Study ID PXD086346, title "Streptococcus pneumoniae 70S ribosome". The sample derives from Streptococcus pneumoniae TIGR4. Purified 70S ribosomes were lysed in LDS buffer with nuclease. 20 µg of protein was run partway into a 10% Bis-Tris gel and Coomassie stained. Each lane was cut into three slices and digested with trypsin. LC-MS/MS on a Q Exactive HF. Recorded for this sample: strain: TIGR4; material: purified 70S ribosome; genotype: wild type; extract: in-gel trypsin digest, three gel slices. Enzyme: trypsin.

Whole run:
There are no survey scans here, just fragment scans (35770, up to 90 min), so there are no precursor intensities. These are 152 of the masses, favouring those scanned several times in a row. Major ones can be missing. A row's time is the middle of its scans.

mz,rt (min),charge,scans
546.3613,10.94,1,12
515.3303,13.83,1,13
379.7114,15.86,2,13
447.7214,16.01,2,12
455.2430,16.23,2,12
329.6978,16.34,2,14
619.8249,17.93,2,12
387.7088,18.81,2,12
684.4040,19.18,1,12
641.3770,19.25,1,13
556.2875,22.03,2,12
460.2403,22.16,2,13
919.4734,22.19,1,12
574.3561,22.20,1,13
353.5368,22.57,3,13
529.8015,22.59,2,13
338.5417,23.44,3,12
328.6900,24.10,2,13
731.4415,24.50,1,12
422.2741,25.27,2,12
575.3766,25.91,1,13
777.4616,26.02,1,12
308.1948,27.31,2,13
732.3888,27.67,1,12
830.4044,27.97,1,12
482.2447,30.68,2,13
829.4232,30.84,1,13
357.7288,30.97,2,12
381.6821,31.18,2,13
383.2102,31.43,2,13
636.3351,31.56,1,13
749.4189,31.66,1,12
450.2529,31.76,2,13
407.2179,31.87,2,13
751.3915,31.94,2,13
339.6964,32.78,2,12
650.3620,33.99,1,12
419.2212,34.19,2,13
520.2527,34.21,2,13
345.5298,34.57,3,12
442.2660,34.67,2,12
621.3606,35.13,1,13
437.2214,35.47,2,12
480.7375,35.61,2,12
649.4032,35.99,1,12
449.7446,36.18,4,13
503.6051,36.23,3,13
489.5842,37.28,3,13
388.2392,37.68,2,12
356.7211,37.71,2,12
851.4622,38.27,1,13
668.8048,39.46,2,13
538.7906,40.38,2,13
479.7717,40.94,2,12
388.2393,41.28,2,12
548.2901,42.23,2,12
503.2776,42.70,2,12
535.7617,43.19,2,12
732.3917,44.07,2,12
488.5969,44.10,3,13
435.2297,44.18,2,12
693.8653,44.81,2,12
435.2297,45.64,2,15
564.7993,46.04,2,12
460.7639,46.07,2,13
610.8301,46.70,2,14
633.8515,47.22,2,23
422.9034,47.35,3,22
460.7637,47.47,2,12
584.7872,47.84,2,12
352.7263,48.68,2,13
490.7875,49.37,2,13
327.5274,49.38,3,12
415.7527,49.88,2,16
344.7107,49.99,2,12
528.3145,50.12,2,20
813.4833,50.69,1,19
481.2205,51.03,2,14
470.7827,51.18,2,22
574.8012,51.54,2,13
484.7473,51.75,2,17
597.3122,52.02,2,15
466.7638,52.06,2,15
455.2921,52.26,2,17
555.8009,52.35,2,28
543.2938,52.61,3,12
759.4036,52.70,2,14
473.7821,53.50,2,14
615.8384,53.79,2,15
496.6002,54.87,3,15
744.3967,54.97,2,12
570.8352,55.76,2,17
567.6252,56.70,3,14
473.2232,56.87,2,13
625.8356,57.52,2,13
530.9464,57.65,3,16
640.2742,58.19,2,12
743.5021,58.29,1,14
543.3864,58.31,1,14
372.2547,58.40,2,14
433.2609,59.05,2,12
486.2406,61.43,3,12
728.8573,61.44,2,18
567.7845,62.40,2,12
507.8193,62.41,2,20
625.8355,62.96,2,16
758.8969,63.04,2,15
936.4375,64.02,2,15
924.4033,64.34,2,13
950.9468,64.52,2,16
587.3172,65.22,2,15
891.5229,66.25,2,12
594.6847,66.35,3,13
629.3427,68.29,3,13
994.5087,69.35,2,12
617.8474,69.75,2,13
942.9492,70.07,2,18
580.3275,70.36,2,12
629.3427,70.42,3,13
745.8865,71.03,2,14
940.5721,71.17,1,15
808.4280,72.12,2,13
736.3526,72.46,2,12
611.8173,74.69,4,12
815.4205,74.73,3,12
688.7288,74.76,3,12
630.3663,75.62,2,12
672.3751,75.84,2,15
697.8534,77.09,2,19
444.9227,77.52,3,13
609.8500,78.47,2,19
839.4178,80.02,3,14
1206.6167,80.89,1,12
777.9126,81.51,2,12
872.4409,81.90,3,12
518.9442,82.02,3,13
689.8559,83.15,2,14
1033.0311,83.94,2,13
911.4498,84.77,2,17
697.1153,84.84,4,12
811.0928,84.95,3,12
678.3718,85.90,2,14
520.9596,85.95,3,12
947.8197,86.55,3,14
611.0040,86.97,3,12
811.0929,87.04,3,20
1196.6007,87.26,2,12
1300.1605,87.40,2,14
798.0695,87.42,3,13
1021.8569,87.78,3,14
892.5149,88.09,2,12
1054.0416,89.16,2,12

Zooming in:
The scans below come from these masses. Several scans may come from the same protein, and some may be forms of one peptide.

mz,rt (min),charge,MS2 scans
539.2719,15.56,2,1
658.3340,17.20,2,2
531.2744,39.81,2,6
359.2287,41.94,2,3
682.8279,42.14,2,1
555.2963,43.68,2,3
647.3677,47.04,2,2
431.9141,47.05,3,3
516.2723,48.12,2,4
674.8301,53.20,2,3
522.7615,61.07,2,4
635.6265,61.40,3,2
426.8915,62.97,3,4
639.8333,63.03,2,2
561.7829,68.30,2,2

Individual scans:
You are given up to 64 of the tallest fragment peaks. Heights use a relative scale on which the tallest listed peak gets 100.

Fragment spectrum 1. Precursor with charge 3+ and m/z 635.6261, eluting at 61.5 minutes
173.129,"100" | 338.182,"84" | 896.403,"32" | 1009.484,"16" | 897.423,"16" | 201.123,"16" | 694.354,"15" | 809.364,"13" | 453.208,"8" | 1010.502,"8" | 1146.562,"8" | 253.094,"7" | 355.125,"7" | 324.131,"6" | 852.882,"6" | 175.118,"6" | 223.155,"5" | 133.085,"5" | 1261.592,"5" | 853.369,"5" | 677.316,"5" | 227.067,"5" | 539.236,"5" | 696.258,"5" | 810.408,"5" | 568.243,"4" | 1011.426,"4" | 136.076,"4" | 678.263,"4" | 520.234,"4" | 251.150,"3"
Fragment assignments:
| m/z | ion |
|---|---|
| 175.118 | y1 +R |
| 338.182 | y2 +Y |
| 453.208 | y3 +D |
| 694.354 | y5 +QL |
| 809.364 | y6 +D |
| 896.403 | y7 +S |
| 1009.484 | y8 +L |
| 1146.562 | y9 +H |
| 1261.592 | y10 +D |
| 852.882 | y14 2+ |
| 201.123 | b2 +SL |
| 677.316 | y5-NH3 |
| 173.129 | a2 |
| 223.155 | internal HL-CO |
| 251.150 | internal HL |
| 253.094 | internal DH |
| 324.131 | internal ADH |
| 136.076 | Y immonium |
Possible peptides:
* SLEDQADHLSDQLDYR (prob. 0.99)
From: Competence-induced protein Ccs50 (ccs50, A0A0H2URR5)

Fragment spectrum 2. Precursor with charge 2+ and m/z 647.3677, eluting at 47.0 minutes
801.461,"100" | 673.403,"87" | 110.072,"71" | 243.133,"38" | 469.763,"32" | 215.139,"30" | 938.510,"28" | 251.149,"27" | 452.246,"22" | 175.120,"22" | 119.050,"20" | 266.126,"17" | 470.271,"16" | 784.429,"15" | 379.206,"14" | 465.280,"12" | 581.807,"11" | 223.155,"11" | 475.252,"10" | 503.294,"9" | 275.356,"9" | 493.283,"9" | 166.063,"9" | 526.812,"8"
Fragment assignments:
| m/z | ion |
|---|---|
| 175.120 | y1 +R |
| 503.294 | y4 +TQV |
| 673.403 | y6 +GL |
| 801.461 | y7 +Q |
| 938.510 | y8 +H |
| 469.763 | y8 2+ |
| 243.133 | b2 +IE |
| 493.283 | b4 +LH |
| 784.429 | y7-NH3 |
| 215.139 | a2 |
| 465.280 | a4 |
| 223.155 | internal LH-CO |
| 251.149 | internal LH |
| 266.126 | internal HQ |
| 110.072 | H immonium |
Possible peptides:
* IELHQGLTQVR (prob. 0.99)
From: Competence-induced protein Ccs50 (ccs50, A0A0H2URR5)

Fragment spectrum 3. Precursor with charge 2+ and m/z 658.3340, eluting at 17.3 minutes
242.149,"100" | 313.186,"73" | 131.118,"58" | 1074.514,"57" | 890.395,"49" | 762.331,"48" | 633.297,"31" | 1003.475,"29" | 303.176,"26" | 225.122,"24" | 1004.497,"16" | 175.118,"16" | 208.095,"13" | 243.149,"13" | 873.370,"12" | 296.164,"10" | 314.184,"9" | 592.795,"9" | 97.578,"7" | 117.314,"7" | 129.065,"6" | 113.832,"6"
Fragment assignments:
| m/z | ion |
|---|---|
| 175.118 | y1 +R |
| 303.176 | y2 +Q |
| 633.297 | y5 +SNE |
| 762.331 | y6 +E |
| 890.395 | y7 +Q |
| 1003.475 | y8 +L |
| 1074.514 | y9 +A |
| 242.149 | b2 +LQ |
| 313.186 | b3 +A |
| 873.370 | y7-NH3 |
| 225.122 | b2-NH3 |
| 296.164 | b3-NH3 |
Possible peptides:
* LQALQESNEQR (prob. 0.99)
From: Competence-induced protein Ccs50 (ccs50, A0A0H2URR5)

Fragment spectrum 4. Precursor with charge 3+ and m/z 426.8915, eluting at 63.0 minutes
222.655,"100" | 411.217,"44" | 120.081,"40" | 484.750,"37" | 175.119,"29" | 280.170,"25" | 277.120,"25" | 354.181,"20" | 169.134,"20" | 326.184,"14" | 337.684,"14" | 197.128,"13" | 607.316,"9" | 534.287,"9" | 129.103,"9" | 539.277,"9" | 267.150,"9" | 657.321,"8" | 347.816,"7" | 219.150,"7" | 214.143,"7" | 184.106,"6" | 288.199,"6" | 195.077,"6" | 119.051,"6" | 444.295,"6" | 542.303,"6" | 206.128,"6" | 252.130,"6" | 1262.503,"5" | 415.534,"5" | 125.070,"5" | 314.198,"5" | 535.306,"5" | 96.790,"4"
Fragment assignments:
| m/z | ion |
|---|---|
| 175.119 | y1 +R |
| 222.655 | y3 2+ +LR |
| 280.170 | y4 2+ +D |
| 337.684 | y5 2+ +D |
| 411.217 | y6 2+ +F |
| 484.750 | y7 2+ +F |
| 534.287 | y8 2+ +V |
| 214.143 | y3-NH3 2+ |
| 542.303 | y4-NH3 |
| 195.077 | b2-NH3 |
| 184.106 | a2 |
| 169.134 | internal PV-CO |
| 197.128 | internal PV |
| 120.081 | F immonium |
Possible peptides:
* NPVFFDDLRR (prob. 0.99)
From: Competence-induced protein Ccs50 (ccs50, A0A0H2URR5)

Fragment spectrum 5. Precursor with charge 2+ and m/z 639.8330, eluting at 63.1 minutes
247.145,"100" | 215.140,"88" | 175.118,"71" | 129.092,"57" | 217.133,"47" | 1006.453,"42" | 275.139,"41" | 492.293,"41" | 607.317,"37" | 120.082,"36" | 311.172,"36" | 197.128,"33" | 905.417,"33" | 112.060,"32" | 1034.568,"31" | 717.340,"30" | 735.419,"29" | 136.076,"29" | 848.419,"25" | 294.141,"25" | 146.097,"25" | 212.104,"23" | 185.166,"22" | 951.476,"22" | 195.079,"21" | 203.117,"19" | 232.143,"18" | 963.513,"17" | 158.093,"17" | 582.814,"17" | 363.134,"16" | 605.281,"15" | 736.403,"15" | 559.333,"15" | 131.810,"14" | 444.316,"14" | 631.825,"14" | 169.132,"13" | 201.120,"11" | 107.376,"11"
Fragment assignments:
| m/z | ion |
|---|---|
| 175.118 | y1 +R |
| 559.333 | y4 +DLR |
| 582.814 | y9 2+ |
| 212.104 | b2 +NP |
| 311.172 | b3 +V |
| 158.093 | y1-NH3 |
| 951.476 | y7-NH3 |
| 195.079 | b2-NH3 |
| 120.082 | F immonium |
Possible peptides:
* NPVFFDDLRR (prob. 0.98)
From: Competence-induced protein Ccs50 (ccs50, A0A0H2URR5)
Likely interfering peptide: EIADLKDFVAR (2+), giving y4 492.293, y5 607.317, y6 735.419, y9 1034.568

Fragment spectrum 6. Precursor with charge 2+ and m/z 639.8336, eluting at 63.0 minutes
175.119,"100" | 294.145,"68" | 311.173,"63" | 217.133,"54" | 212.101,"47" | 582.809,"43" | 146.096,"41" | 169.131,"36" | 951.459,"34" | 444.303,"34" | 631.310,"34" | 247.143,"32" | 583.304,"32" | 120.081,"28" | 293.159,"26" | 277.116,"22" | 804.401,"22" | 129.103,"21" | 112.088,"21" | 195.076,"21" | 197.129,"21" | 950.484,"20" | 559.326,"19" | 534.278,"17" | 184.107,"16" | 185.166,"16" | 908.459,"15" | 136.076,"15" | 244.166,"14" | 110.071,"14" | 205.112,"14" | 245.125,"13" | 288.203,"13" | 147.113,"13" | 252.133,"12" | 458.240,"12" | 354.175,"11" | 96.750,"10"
Same precursor as scan 5 and at about the same time. Shared peaks include scan 5's b2, b3, y1, y4 and y9 2+.
Fragment assignments:
| m/z | ion |
|---|---|
| 175.119 | y1 +R |
| 444.303 | y3 +LR |
| 559.326 | y4 +D |
| 534.278 | y8 2+ |
| 582.809 | y9 2+ +P |
| 212.101 | b2 +NP |
| 311.173 | b3 +V |
| 458.240 | b4 +F |
| 804.401 | y6-NH3 |
| 950.484 | y7-H2O |
| 951.459 | y7-NH3 |
| 195.076 | b2-NH3 |
| 293.159 | b3-H2O |
| 294.145 | b3-NH3 |
| 184.107 | a2 |
| 631.310 | parent-NH3 2+ |
| 169.131 | internal PV-CO |
| 197.129 | internal PV |
| 247.143 | internal VF |
| 112.088 | R-NH3 immonium |
| 120.081 | F immonium |
Possible peptides:
* NPVFFDDLRR (prob. 0.99)
From: Competence-induced protein Ccs50 (ccs50, A0A0H2URR5)

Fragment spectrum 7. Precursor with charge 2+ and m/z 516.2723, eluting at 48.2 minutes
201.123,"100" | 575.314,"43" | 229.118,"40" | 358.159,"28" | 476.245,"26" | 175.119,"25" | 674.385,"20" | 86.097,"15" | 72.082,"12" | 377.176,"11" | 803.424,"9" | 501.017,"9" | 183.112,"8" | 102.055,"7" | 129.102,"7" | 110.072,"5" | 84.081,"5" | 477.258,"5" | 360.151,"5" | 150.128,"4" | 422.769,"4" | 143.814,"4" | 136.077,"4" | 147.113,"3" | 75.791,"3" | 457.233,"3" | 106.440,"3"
Fragment assignments:
| m/z | ion |
|---|---|
| 175.119 | y1 +R |
| 377.176 | y3 +SD |
| 476.245 | y4 +V |
| 575.314 | y5 +V |
| 674.385 | y6 +V |
| 803.424 | y7 +E |
| 229.118 | b2 +DL |
| 358.159 | b3 +E |
| 457.233 | b4 +V |
| 360.151 | y3-NH3 |
| 201.123 | a2 |
| 72.082 | V immonium |
| 86.097 | L/I immonium |
| 102.055 | E immonium |
Possible peptides:
* DLEVVVSDR (prob. 0.99)
From: Competence-induced protein Ccs50 (ccs50, A0A0H2URR5)

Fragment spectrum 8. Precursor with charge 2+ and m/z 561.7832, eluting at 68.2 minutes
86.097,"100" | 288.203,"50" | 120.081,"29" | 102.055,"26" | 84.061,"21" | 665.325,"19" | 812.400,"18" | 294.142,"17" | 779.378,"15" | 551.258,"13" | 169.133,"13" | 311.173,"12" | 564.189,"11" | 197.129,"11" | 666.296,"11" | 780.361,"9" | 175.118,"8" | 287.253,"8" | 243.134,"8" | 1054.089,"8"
Against scan 6, this peptide measures about 156.10 Da lighter. Recurring here: scan 6's b3 and y1. Moved by the same mass: that scan's y3 to 288.203 (y2 here).
Fragment assignments:
| m/z | ion |
|---|---|
| 175.118 | y1 +R |
| 288.203 | y2 +L |
| 665.325 | y5 +FDD |
| 812.400 | y6 +F |
| 311.173 | b3 +NPV |
| 294.142 | b3-NH3 |
| 169.133 | internal PV-CO |
| 197.129 | internal PV |
| 86.097 | L/I immonium |
| 120.081 | F immonium |
Possible peptides:
* NPVFFDDLR (prob. 0.99)
From: Competence-induced protein Ccs50 (ccs50, A0A0H2URR5)

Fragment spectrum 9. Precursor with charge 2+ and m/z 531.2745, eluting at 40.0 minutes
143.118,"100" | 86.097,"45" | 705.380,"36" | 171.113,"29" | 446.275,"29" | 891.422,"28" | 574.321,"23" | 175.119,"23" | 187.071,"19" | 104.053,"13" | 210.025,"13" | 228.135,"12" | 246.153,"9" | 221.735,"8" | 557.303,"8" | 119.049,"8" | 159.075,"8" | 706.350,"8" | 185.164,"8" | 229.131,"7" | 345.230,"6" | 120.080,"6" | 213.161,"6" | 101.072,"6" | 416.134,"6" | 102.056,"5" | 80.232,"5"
Fragment assignments:
| m/z | ion |
|---|---|
| 175.119 | y1 +R |
| 246.153 | y2 +A |
| 345.230 | y3 +V |
| 446.275 | y4 +T |
| 574.321 | y5 +Q |
| 705.380 | y6 +M |
| 891.422 | y8 +GE |
| 171.113 | b2 +GL |
| 228.135 | b3 +G |
| 229.131 | y2-NH3 |
| 557.303 | y5-NH3 |
| 143.118 | a2 |
| 159.075 | internal GE-CO |
| 187.071 | internal GE |
| 86.097 | L/I immonium |
| 101.072 | Q immonium |
| 102.056 | E immonium |
| 104.053 | M immonium |
Possible peptides:
* GLGEMQTVAR (prob. 0.99)
From: Competence-induced protein Ccs50 (ccs50, A0A0H2URR5)

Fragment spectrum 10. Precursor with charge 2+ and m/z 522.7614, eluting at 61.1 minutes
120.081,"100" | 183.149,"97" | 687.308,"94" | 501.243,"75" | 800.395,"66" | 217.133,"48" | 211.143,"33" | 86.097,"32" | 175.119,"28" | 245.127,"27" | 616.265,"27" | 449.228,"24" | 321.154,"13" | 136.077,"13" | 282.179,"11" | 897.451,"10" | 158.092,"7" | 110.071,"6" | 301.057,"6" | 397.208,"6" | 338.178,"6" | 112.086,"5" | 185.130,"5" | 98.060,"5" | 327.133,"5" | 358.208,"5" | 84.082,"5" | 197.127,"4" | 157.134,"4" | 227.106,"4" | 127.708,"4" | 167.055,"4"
Fragment assignments:
| m/z | ion |
|---|---|
| 175.119 | y1 +R |
| 338.178 | y2 +Y |
| 501.243 | y3 +Y |
| 616.265 | y4 +D |
| 687.308 | y5 +A |
| 800.395 | y6 +L |
| 897.451 | y7 +P |
| 449.228 | y7 2+ |
| 245.127 | b2 +FP |
| 358.208 | b3 +L |
| 158.092 | y1-NH3 |
| 321.154 | y2-NH3 |
| 217.133 | a2 |
| 183.149 | internal PL-CO |
| 211.143 | internal PL |
| 282.179 | internal PLA |
| 327.133 | internal YY |
| 397.208 | internal PLAD |
| 86.097 | L/I immonium |
| 112.086 | R-NH3 immonium |
| 120.081 | F immonium |
| 136.077 | Y immonium |
Possible peptides:
* FPLADYYR (prob. 0.99)
From: Competence-induced protein Ccs50 (ccs50, A0A0H2URR5)

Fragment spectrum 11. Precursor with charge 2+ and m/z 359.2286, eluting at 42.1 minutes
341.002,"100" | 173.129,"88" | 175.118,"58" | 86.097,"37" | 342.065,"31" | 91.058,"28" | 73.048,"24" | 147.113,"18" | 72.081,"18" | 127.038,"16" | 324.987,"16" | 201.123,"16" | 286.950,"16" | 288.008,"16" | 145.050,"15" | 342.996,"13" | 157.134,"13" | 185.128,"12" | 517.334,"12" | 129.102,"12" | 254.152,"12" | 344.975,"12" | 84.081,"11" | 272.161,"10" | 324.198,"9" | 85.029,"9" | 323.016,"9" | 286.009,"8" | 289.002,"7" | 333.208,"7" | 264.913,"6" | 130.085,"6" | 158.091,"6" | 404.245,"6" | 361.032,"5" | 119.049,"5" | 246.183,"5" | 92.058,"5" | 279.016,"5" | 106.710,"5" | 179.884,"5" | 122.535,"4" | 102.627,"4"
Fragment assignments:
| m/z | ion |
|---|---|
| 147.113 | y1 +K |
| 246.183 | y2 +V |
| 333.208 | y3 +S |
| 404.245 | y4 +A |
| 517.334 | y5 +L |
| 201.123 | b2 +SL |
| 129.102 | y1-H2O |
| 130.085 | y1-NH3 |
| 173.129 | a2 |
| 254.152 | internal LAS-H2O |
| 272.161 | internal LAS |
| 72.081 | V immonium |
| 84.081 | K-NH3 immonium |
| 86.097 | L/I immonium |
Possible peptides:
* SLLASVK (prob. 0.85)
From: Competence-induced protein Ccs50 (ccs50, A0A0H2URR5)

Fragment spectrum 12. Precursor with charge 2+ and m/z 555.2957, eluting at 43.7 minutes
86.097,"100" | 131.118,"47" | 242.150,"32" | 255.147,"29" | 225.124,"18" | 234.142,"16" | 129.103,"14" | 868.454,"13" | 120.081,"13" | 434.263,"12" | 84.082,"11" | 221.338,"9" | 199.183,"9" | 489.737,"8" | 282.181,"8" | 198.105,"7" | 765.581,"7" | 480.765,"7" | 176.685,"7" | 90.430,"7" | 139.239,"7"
Fragment assignments:
| m/z | ion |
|---|---|
| 234.142 | y2 +SK |
| 434.263 | y4 +TV |
| 868.454 | y8 |
| 242.150 | b2 +LQ |
| 129.103 | y1-H2O |
| 225.124 | b2-NH3 |
| 84.082 | K-NH3 immonium |
| 86.097 | L/I immonium |
| 120.081 | F immonium |
Possible peptides:
* LQASFETVSK (prob. 0.90)
From: Competence-induced protein Ccs50 (ccs50, A0A0H2URR5)

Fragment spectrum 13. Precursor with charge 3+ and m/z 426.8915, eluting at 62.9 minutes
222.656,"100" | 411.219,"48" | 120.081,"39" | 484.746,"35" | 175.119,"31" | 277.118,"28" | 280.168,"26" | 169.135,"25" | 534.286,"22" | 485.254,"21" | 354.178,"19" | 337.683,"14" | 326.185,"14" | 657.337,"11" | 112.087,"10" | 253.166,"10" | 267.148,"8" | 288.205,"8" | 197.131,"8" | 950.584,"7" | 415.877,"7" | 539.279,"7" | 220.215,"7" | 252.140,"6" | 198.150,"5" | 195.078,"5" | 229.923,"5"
Same precursor as scan 4 and at about the same time. Shared peaks include that scan's y1, y3 2+, y4 2+, y5 2+, y6 2+, y7 2+ and y8 2+.
Fragment assignments:
| m/z | ion |
|---|---|
| 175.119 | y1 +R |
| 222.656 | y3 2+ +LR |
| 280.168 | y4 2+ +D |
| 337.683 | y5 2+ +D |
| 411.219 | y6 2+ +F |
| 484.746 | y7 2+ +F |
| 534.286 | y8 2+ +V |
| 657.337 | y5-NH3 |
| 195.078 | b2-NH3 |
| 112.087 | R-NH3 immonium |
| 120.081 | F immonium |
Possible peptides:
* NPVFFDDLRR (prob. 0.99)
From: Competence-induced protein Ccs50 (ccs50, A0A0H2URR5)

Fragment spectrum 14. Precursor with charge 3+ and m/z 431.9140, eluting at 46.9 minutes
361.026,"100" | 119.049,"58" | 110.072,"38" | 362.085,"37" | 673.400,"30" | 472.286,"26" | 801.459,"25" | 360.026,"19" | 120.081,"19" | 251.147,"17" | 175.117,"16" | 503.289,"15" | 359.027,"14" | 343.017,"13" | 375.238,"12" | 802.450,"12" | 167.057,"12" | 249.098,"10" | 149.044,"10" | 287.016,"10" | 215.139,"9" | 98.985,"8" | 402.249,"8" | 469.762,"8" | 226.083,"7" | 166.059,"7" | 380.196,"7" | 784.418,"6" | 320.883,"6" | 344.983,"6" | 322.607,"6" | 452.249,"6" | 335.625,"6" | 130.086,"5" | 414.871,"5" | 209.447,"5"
The same neutral mass as scan 2, at another charge and at about the same time. The peaks in common include scan 2's y1, y4, y6, y7 and y8 2+.
Fragment assignments:
| m/z | ion |
|---|---|
| 175.117 | y1 +R |
| 402.249 | y3 +QV |
| 503.289 | y4 +T |
| 673.400 | y6 +GL |
| 801.459 | y7 +Q |
| 469.762 | y8 2+ +H |
| 784.418 | y7-NH3 |
| 215.139 | a2 |
| 380.196 | internal ELH |
| 110.072 | H immonium |
Possible peptides:
* IELHQGLTQVR (prob. 0.99)
From: Competence-induced protein Ccs50 (ccs50, A0A0H2URR5)

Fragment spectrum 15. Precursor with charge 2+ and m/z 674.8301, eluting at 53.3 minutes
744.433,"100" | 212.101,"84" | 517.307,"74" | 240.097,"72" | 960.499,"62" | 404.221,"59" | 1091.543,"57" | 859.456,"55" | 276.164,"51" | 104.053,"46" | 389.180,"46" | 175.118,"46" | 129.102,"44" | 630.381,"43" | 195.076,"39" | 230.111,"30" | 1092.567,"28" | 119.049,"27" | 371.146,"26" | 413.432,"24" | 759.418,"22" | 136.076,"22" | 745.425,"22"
Fragment assignments:
| m/z | ion |
|---|---|
| 175.118 | y1 +R |
| 276.164 | y2 +T |
| 404.221 | y3 +Q |
| 517.307 | y4 +L |
| 630.381 | y5 +L |
| 744.433 | y6 +N |
| 859.456 | y7 +D |
| 960.499 | y8 +T |
| 1091.543 | y9 +M |
| 240.097 | b2-H2O |
| 230.111 | a2 |
| 104.053 | M immonium |
Possible peptides:
* QEMTDNLLQTR (prob. 0.99)
From: Competence-induced protein Ccs50 (ccs50, A0A0H2URR5)

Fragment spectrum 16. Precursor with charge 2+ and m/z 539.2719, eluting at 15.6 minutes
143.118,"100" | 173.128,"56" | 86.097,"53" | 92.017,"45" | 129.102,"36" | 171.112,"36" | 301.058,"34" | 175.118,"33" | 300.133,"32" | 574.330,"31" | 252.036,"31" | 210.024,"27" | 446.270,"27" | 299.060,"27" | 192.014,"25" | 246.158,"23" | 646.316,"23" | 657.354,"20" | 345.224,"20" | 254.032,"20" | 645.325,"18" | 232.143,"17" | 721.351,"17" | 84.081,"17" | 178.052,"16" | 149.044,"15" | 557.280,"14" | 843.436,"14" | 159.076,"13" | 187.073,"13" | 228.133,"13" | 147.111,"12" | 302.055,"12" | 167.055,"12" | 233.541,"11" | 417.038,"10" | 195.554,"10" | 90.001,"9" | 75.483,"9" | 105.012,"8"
Against scan 9, this peptide measures about 15.99 Da heavier. The peaks in common include scan 9's b2, b3, y1, y2, y3, y4 and y5.
Fragment assignments:
| m/z | ion |
|---|---|
| 175.118 | y1 +R |
| 246.158 | y2 +A |
| 345.224 | y3 +V |
| 446.270 | y4 +T |
| 574.330 | y5 +Q |
| 171.112 | b2 +GL |
| 228.133 | b3 +G |
| 143.118 | a2 |
| 86.097 | L/I immonium |
Possible peptides:
* GLGEM[+15.9949]QTVAR (prob. 0.99)
From: Competence-induced protein Ccs50 (ccs50, A0A0H2URR5)

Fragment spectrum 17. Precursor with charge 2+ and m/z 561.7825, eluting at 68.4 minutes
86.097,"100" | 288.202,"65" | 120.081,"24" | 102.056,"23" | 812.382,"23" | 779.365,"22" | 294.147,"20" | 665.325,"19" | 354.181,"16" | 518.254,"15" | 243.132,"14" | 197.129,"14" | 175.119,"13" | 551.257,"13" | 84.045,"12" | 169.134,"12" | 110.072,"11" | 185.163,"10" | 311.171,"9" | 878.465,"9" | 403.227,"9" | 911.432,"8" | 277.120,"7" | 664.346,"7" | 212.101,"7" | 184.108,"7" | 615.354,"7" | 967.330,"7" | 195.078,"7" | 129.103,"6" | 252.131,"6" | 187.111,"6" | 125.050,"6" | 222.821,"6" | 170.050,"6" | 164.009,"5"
The same precursor as scan 8 and at about the same time. Recurring here: scan 8's b3, y1, y2, y5 and y6.
Fragment assignments:
| m/z | ion |
|---|---|
| 175.119 | y1 +R |
| 288.202 | y2 +L |
| 403.227 | y3 +D |
| 518.254 | y4 +D |
| 665.325 | y5 +F |
| 812.382 | y6 +F |
| 212.101 | b2 +NP |
| 311.171 | b3 +V |
| 195.078 | b2-NH3 |
| 294.147 | b3-NH3 |
| 184.108 | a2 |
| 169.134 | internal PV-CO |
| 197.129 | internal PV |
| 86.097 | L/I immonium |
| 120.081 | F immonium |
Possible peptides:
* NPVFFDDLR (prob. 0.99)
From: Competence-induced protein Ccs50 (ccs50, A0A0H2URR5)

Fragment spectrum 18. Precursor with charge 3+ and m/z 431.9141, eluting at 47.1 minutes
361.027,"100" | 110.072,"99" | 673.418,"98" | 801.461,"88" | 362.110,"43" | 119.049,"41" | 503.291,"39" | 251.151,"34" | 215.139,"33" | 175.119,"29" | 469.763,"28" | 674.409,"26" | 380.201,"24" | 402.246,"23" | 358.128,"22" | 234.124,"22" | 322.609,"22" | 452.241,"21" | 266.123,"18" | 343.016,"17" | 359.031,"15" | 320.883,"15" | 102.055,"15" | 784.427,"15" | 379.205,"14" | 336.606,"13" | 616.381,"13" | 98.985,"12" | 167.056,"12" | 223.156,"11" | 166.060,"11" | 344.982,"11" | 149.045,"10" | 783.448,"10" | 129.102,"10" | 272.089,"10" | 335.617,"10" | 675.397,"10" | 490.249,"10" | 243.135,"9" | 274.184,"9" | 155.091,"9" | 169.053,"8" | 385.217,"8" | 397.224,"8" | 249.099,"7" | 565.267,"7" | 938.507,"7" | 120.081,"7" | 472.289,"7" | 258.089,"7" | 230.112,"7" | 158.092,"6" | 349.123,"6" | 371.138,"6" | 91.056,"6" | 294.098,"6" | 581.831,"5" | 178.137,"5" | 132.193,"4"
Same precursor as scan 14 and at about the same time. Shared peaks include scan 14's y1, y3, y4, y7 and y8 2+.
Fragment assignments:
| m/z | ion |
|---|---|
| 175.119 | y1 +R |
| 274.184 | y2 +V |
| 402.246 | y3 +Q |
| 503.291 | y4 +T |
| 616.381 | y5 +L |
| 801.461 | y7 +QG |
| 938.507 | y8 +H |
| 469.763 | y8 2+ |
| 243.135 | b2 +IE |
| 158.092 | y1-NH3 |
| 385.217 | y3-NH3 |
| 783.448 | y7-H2O |
| 784.427 | y7-NH3 |
| 581.831 | y10-H2O 2+ |
| 215.139 | a2 |
| 102.055 | E immonium |
| 110.072 | H immonium |
Possible peptides:
* IELHQGLTQVR (prob. 0.99)
From: Competence-induced protein Ccs50 (ccs50, A0A0H2URR5)

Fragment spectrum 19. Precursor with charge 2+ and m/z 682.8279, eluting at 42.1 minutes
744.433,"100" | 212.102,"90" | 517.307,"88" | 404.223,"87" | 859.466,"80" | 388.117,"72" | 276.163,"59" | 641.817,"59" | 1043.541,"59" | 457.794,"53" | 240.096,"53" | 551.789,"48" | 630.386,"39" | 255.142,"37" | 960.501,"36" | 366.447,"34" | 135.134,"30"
Relative to scan 15, the neutral mass is about 16.00 Da heavier. Shared peaks include scan 15's y2, y3, y4, y5, y6, y7 and y8.
Fragment assignments:
| m/z | ion |
|---|---|
| 276.163 | y2 +TR |
| 404.223 | y3 +Q |
| 517.307 | y4 +L |
| 630.386 | y5 +L |
| 744.433 | y6 +N |
| 859.466 | y7 +D |
| 960.501 | y8 +T |
| 1043.541 | y9-CH4SO |
| 240.096 | b2-H2O |
| 388.117 | b3-NH3 |
Possible peptides:
* QEM[+15.9949]TDNLLQTR (prob. 0.99)
From: Competence-induced protein Ccs50 (ccs50, A0A0H2URR5)

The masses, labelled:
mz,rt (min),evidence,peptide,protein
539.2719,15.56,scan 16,GLGEM[+15.9949]QTVAR,ccs50
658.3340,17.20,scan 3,LQALQESNEQR,ccs50
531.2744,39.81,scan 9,GLGEMQTVAR,ccs50
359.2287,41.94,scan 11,SLLASVK,ccs50
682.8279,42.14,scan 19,QEM[+15.9949]TDNLLQTR,ccs50
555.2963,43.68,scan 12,LQASFETVSK,ccs50
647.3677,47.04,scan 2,IELHQGLTQVR,ccs50
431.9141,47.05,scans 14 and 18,IELHQGLTQVR,ccs50
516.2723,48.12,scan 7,DLEVVVSDR,ccs50
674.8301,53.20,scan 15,QEMTDNLLQTR,ccs50
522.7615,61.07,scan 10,FPLADYYR,ccs50
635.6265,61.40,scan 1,SLEDQADHLSDQLDYR,ccs50
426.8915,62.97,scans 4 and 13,NPVFFDDLRR,ccs50
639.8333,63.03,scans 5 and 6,NPVFFDDLRR,ccs50
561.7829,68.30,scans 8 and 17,NPVFFDDLR,ccs50

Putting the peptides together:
- Scans 1, 2, 3, 4, 5, 6, 7, 8, 9, 10, 11, 12, 13, 14, 15, 16, 17, 18 and 19: 11 peptides of Competence-induced protein Ccs50 (ccs50, A0A0H2URR5). These scans cover residues 33-48, 62-70, 76-97, 104-114, 134-143, 151-160, 233-240, 259-265 and 301-310 of its 418 residues.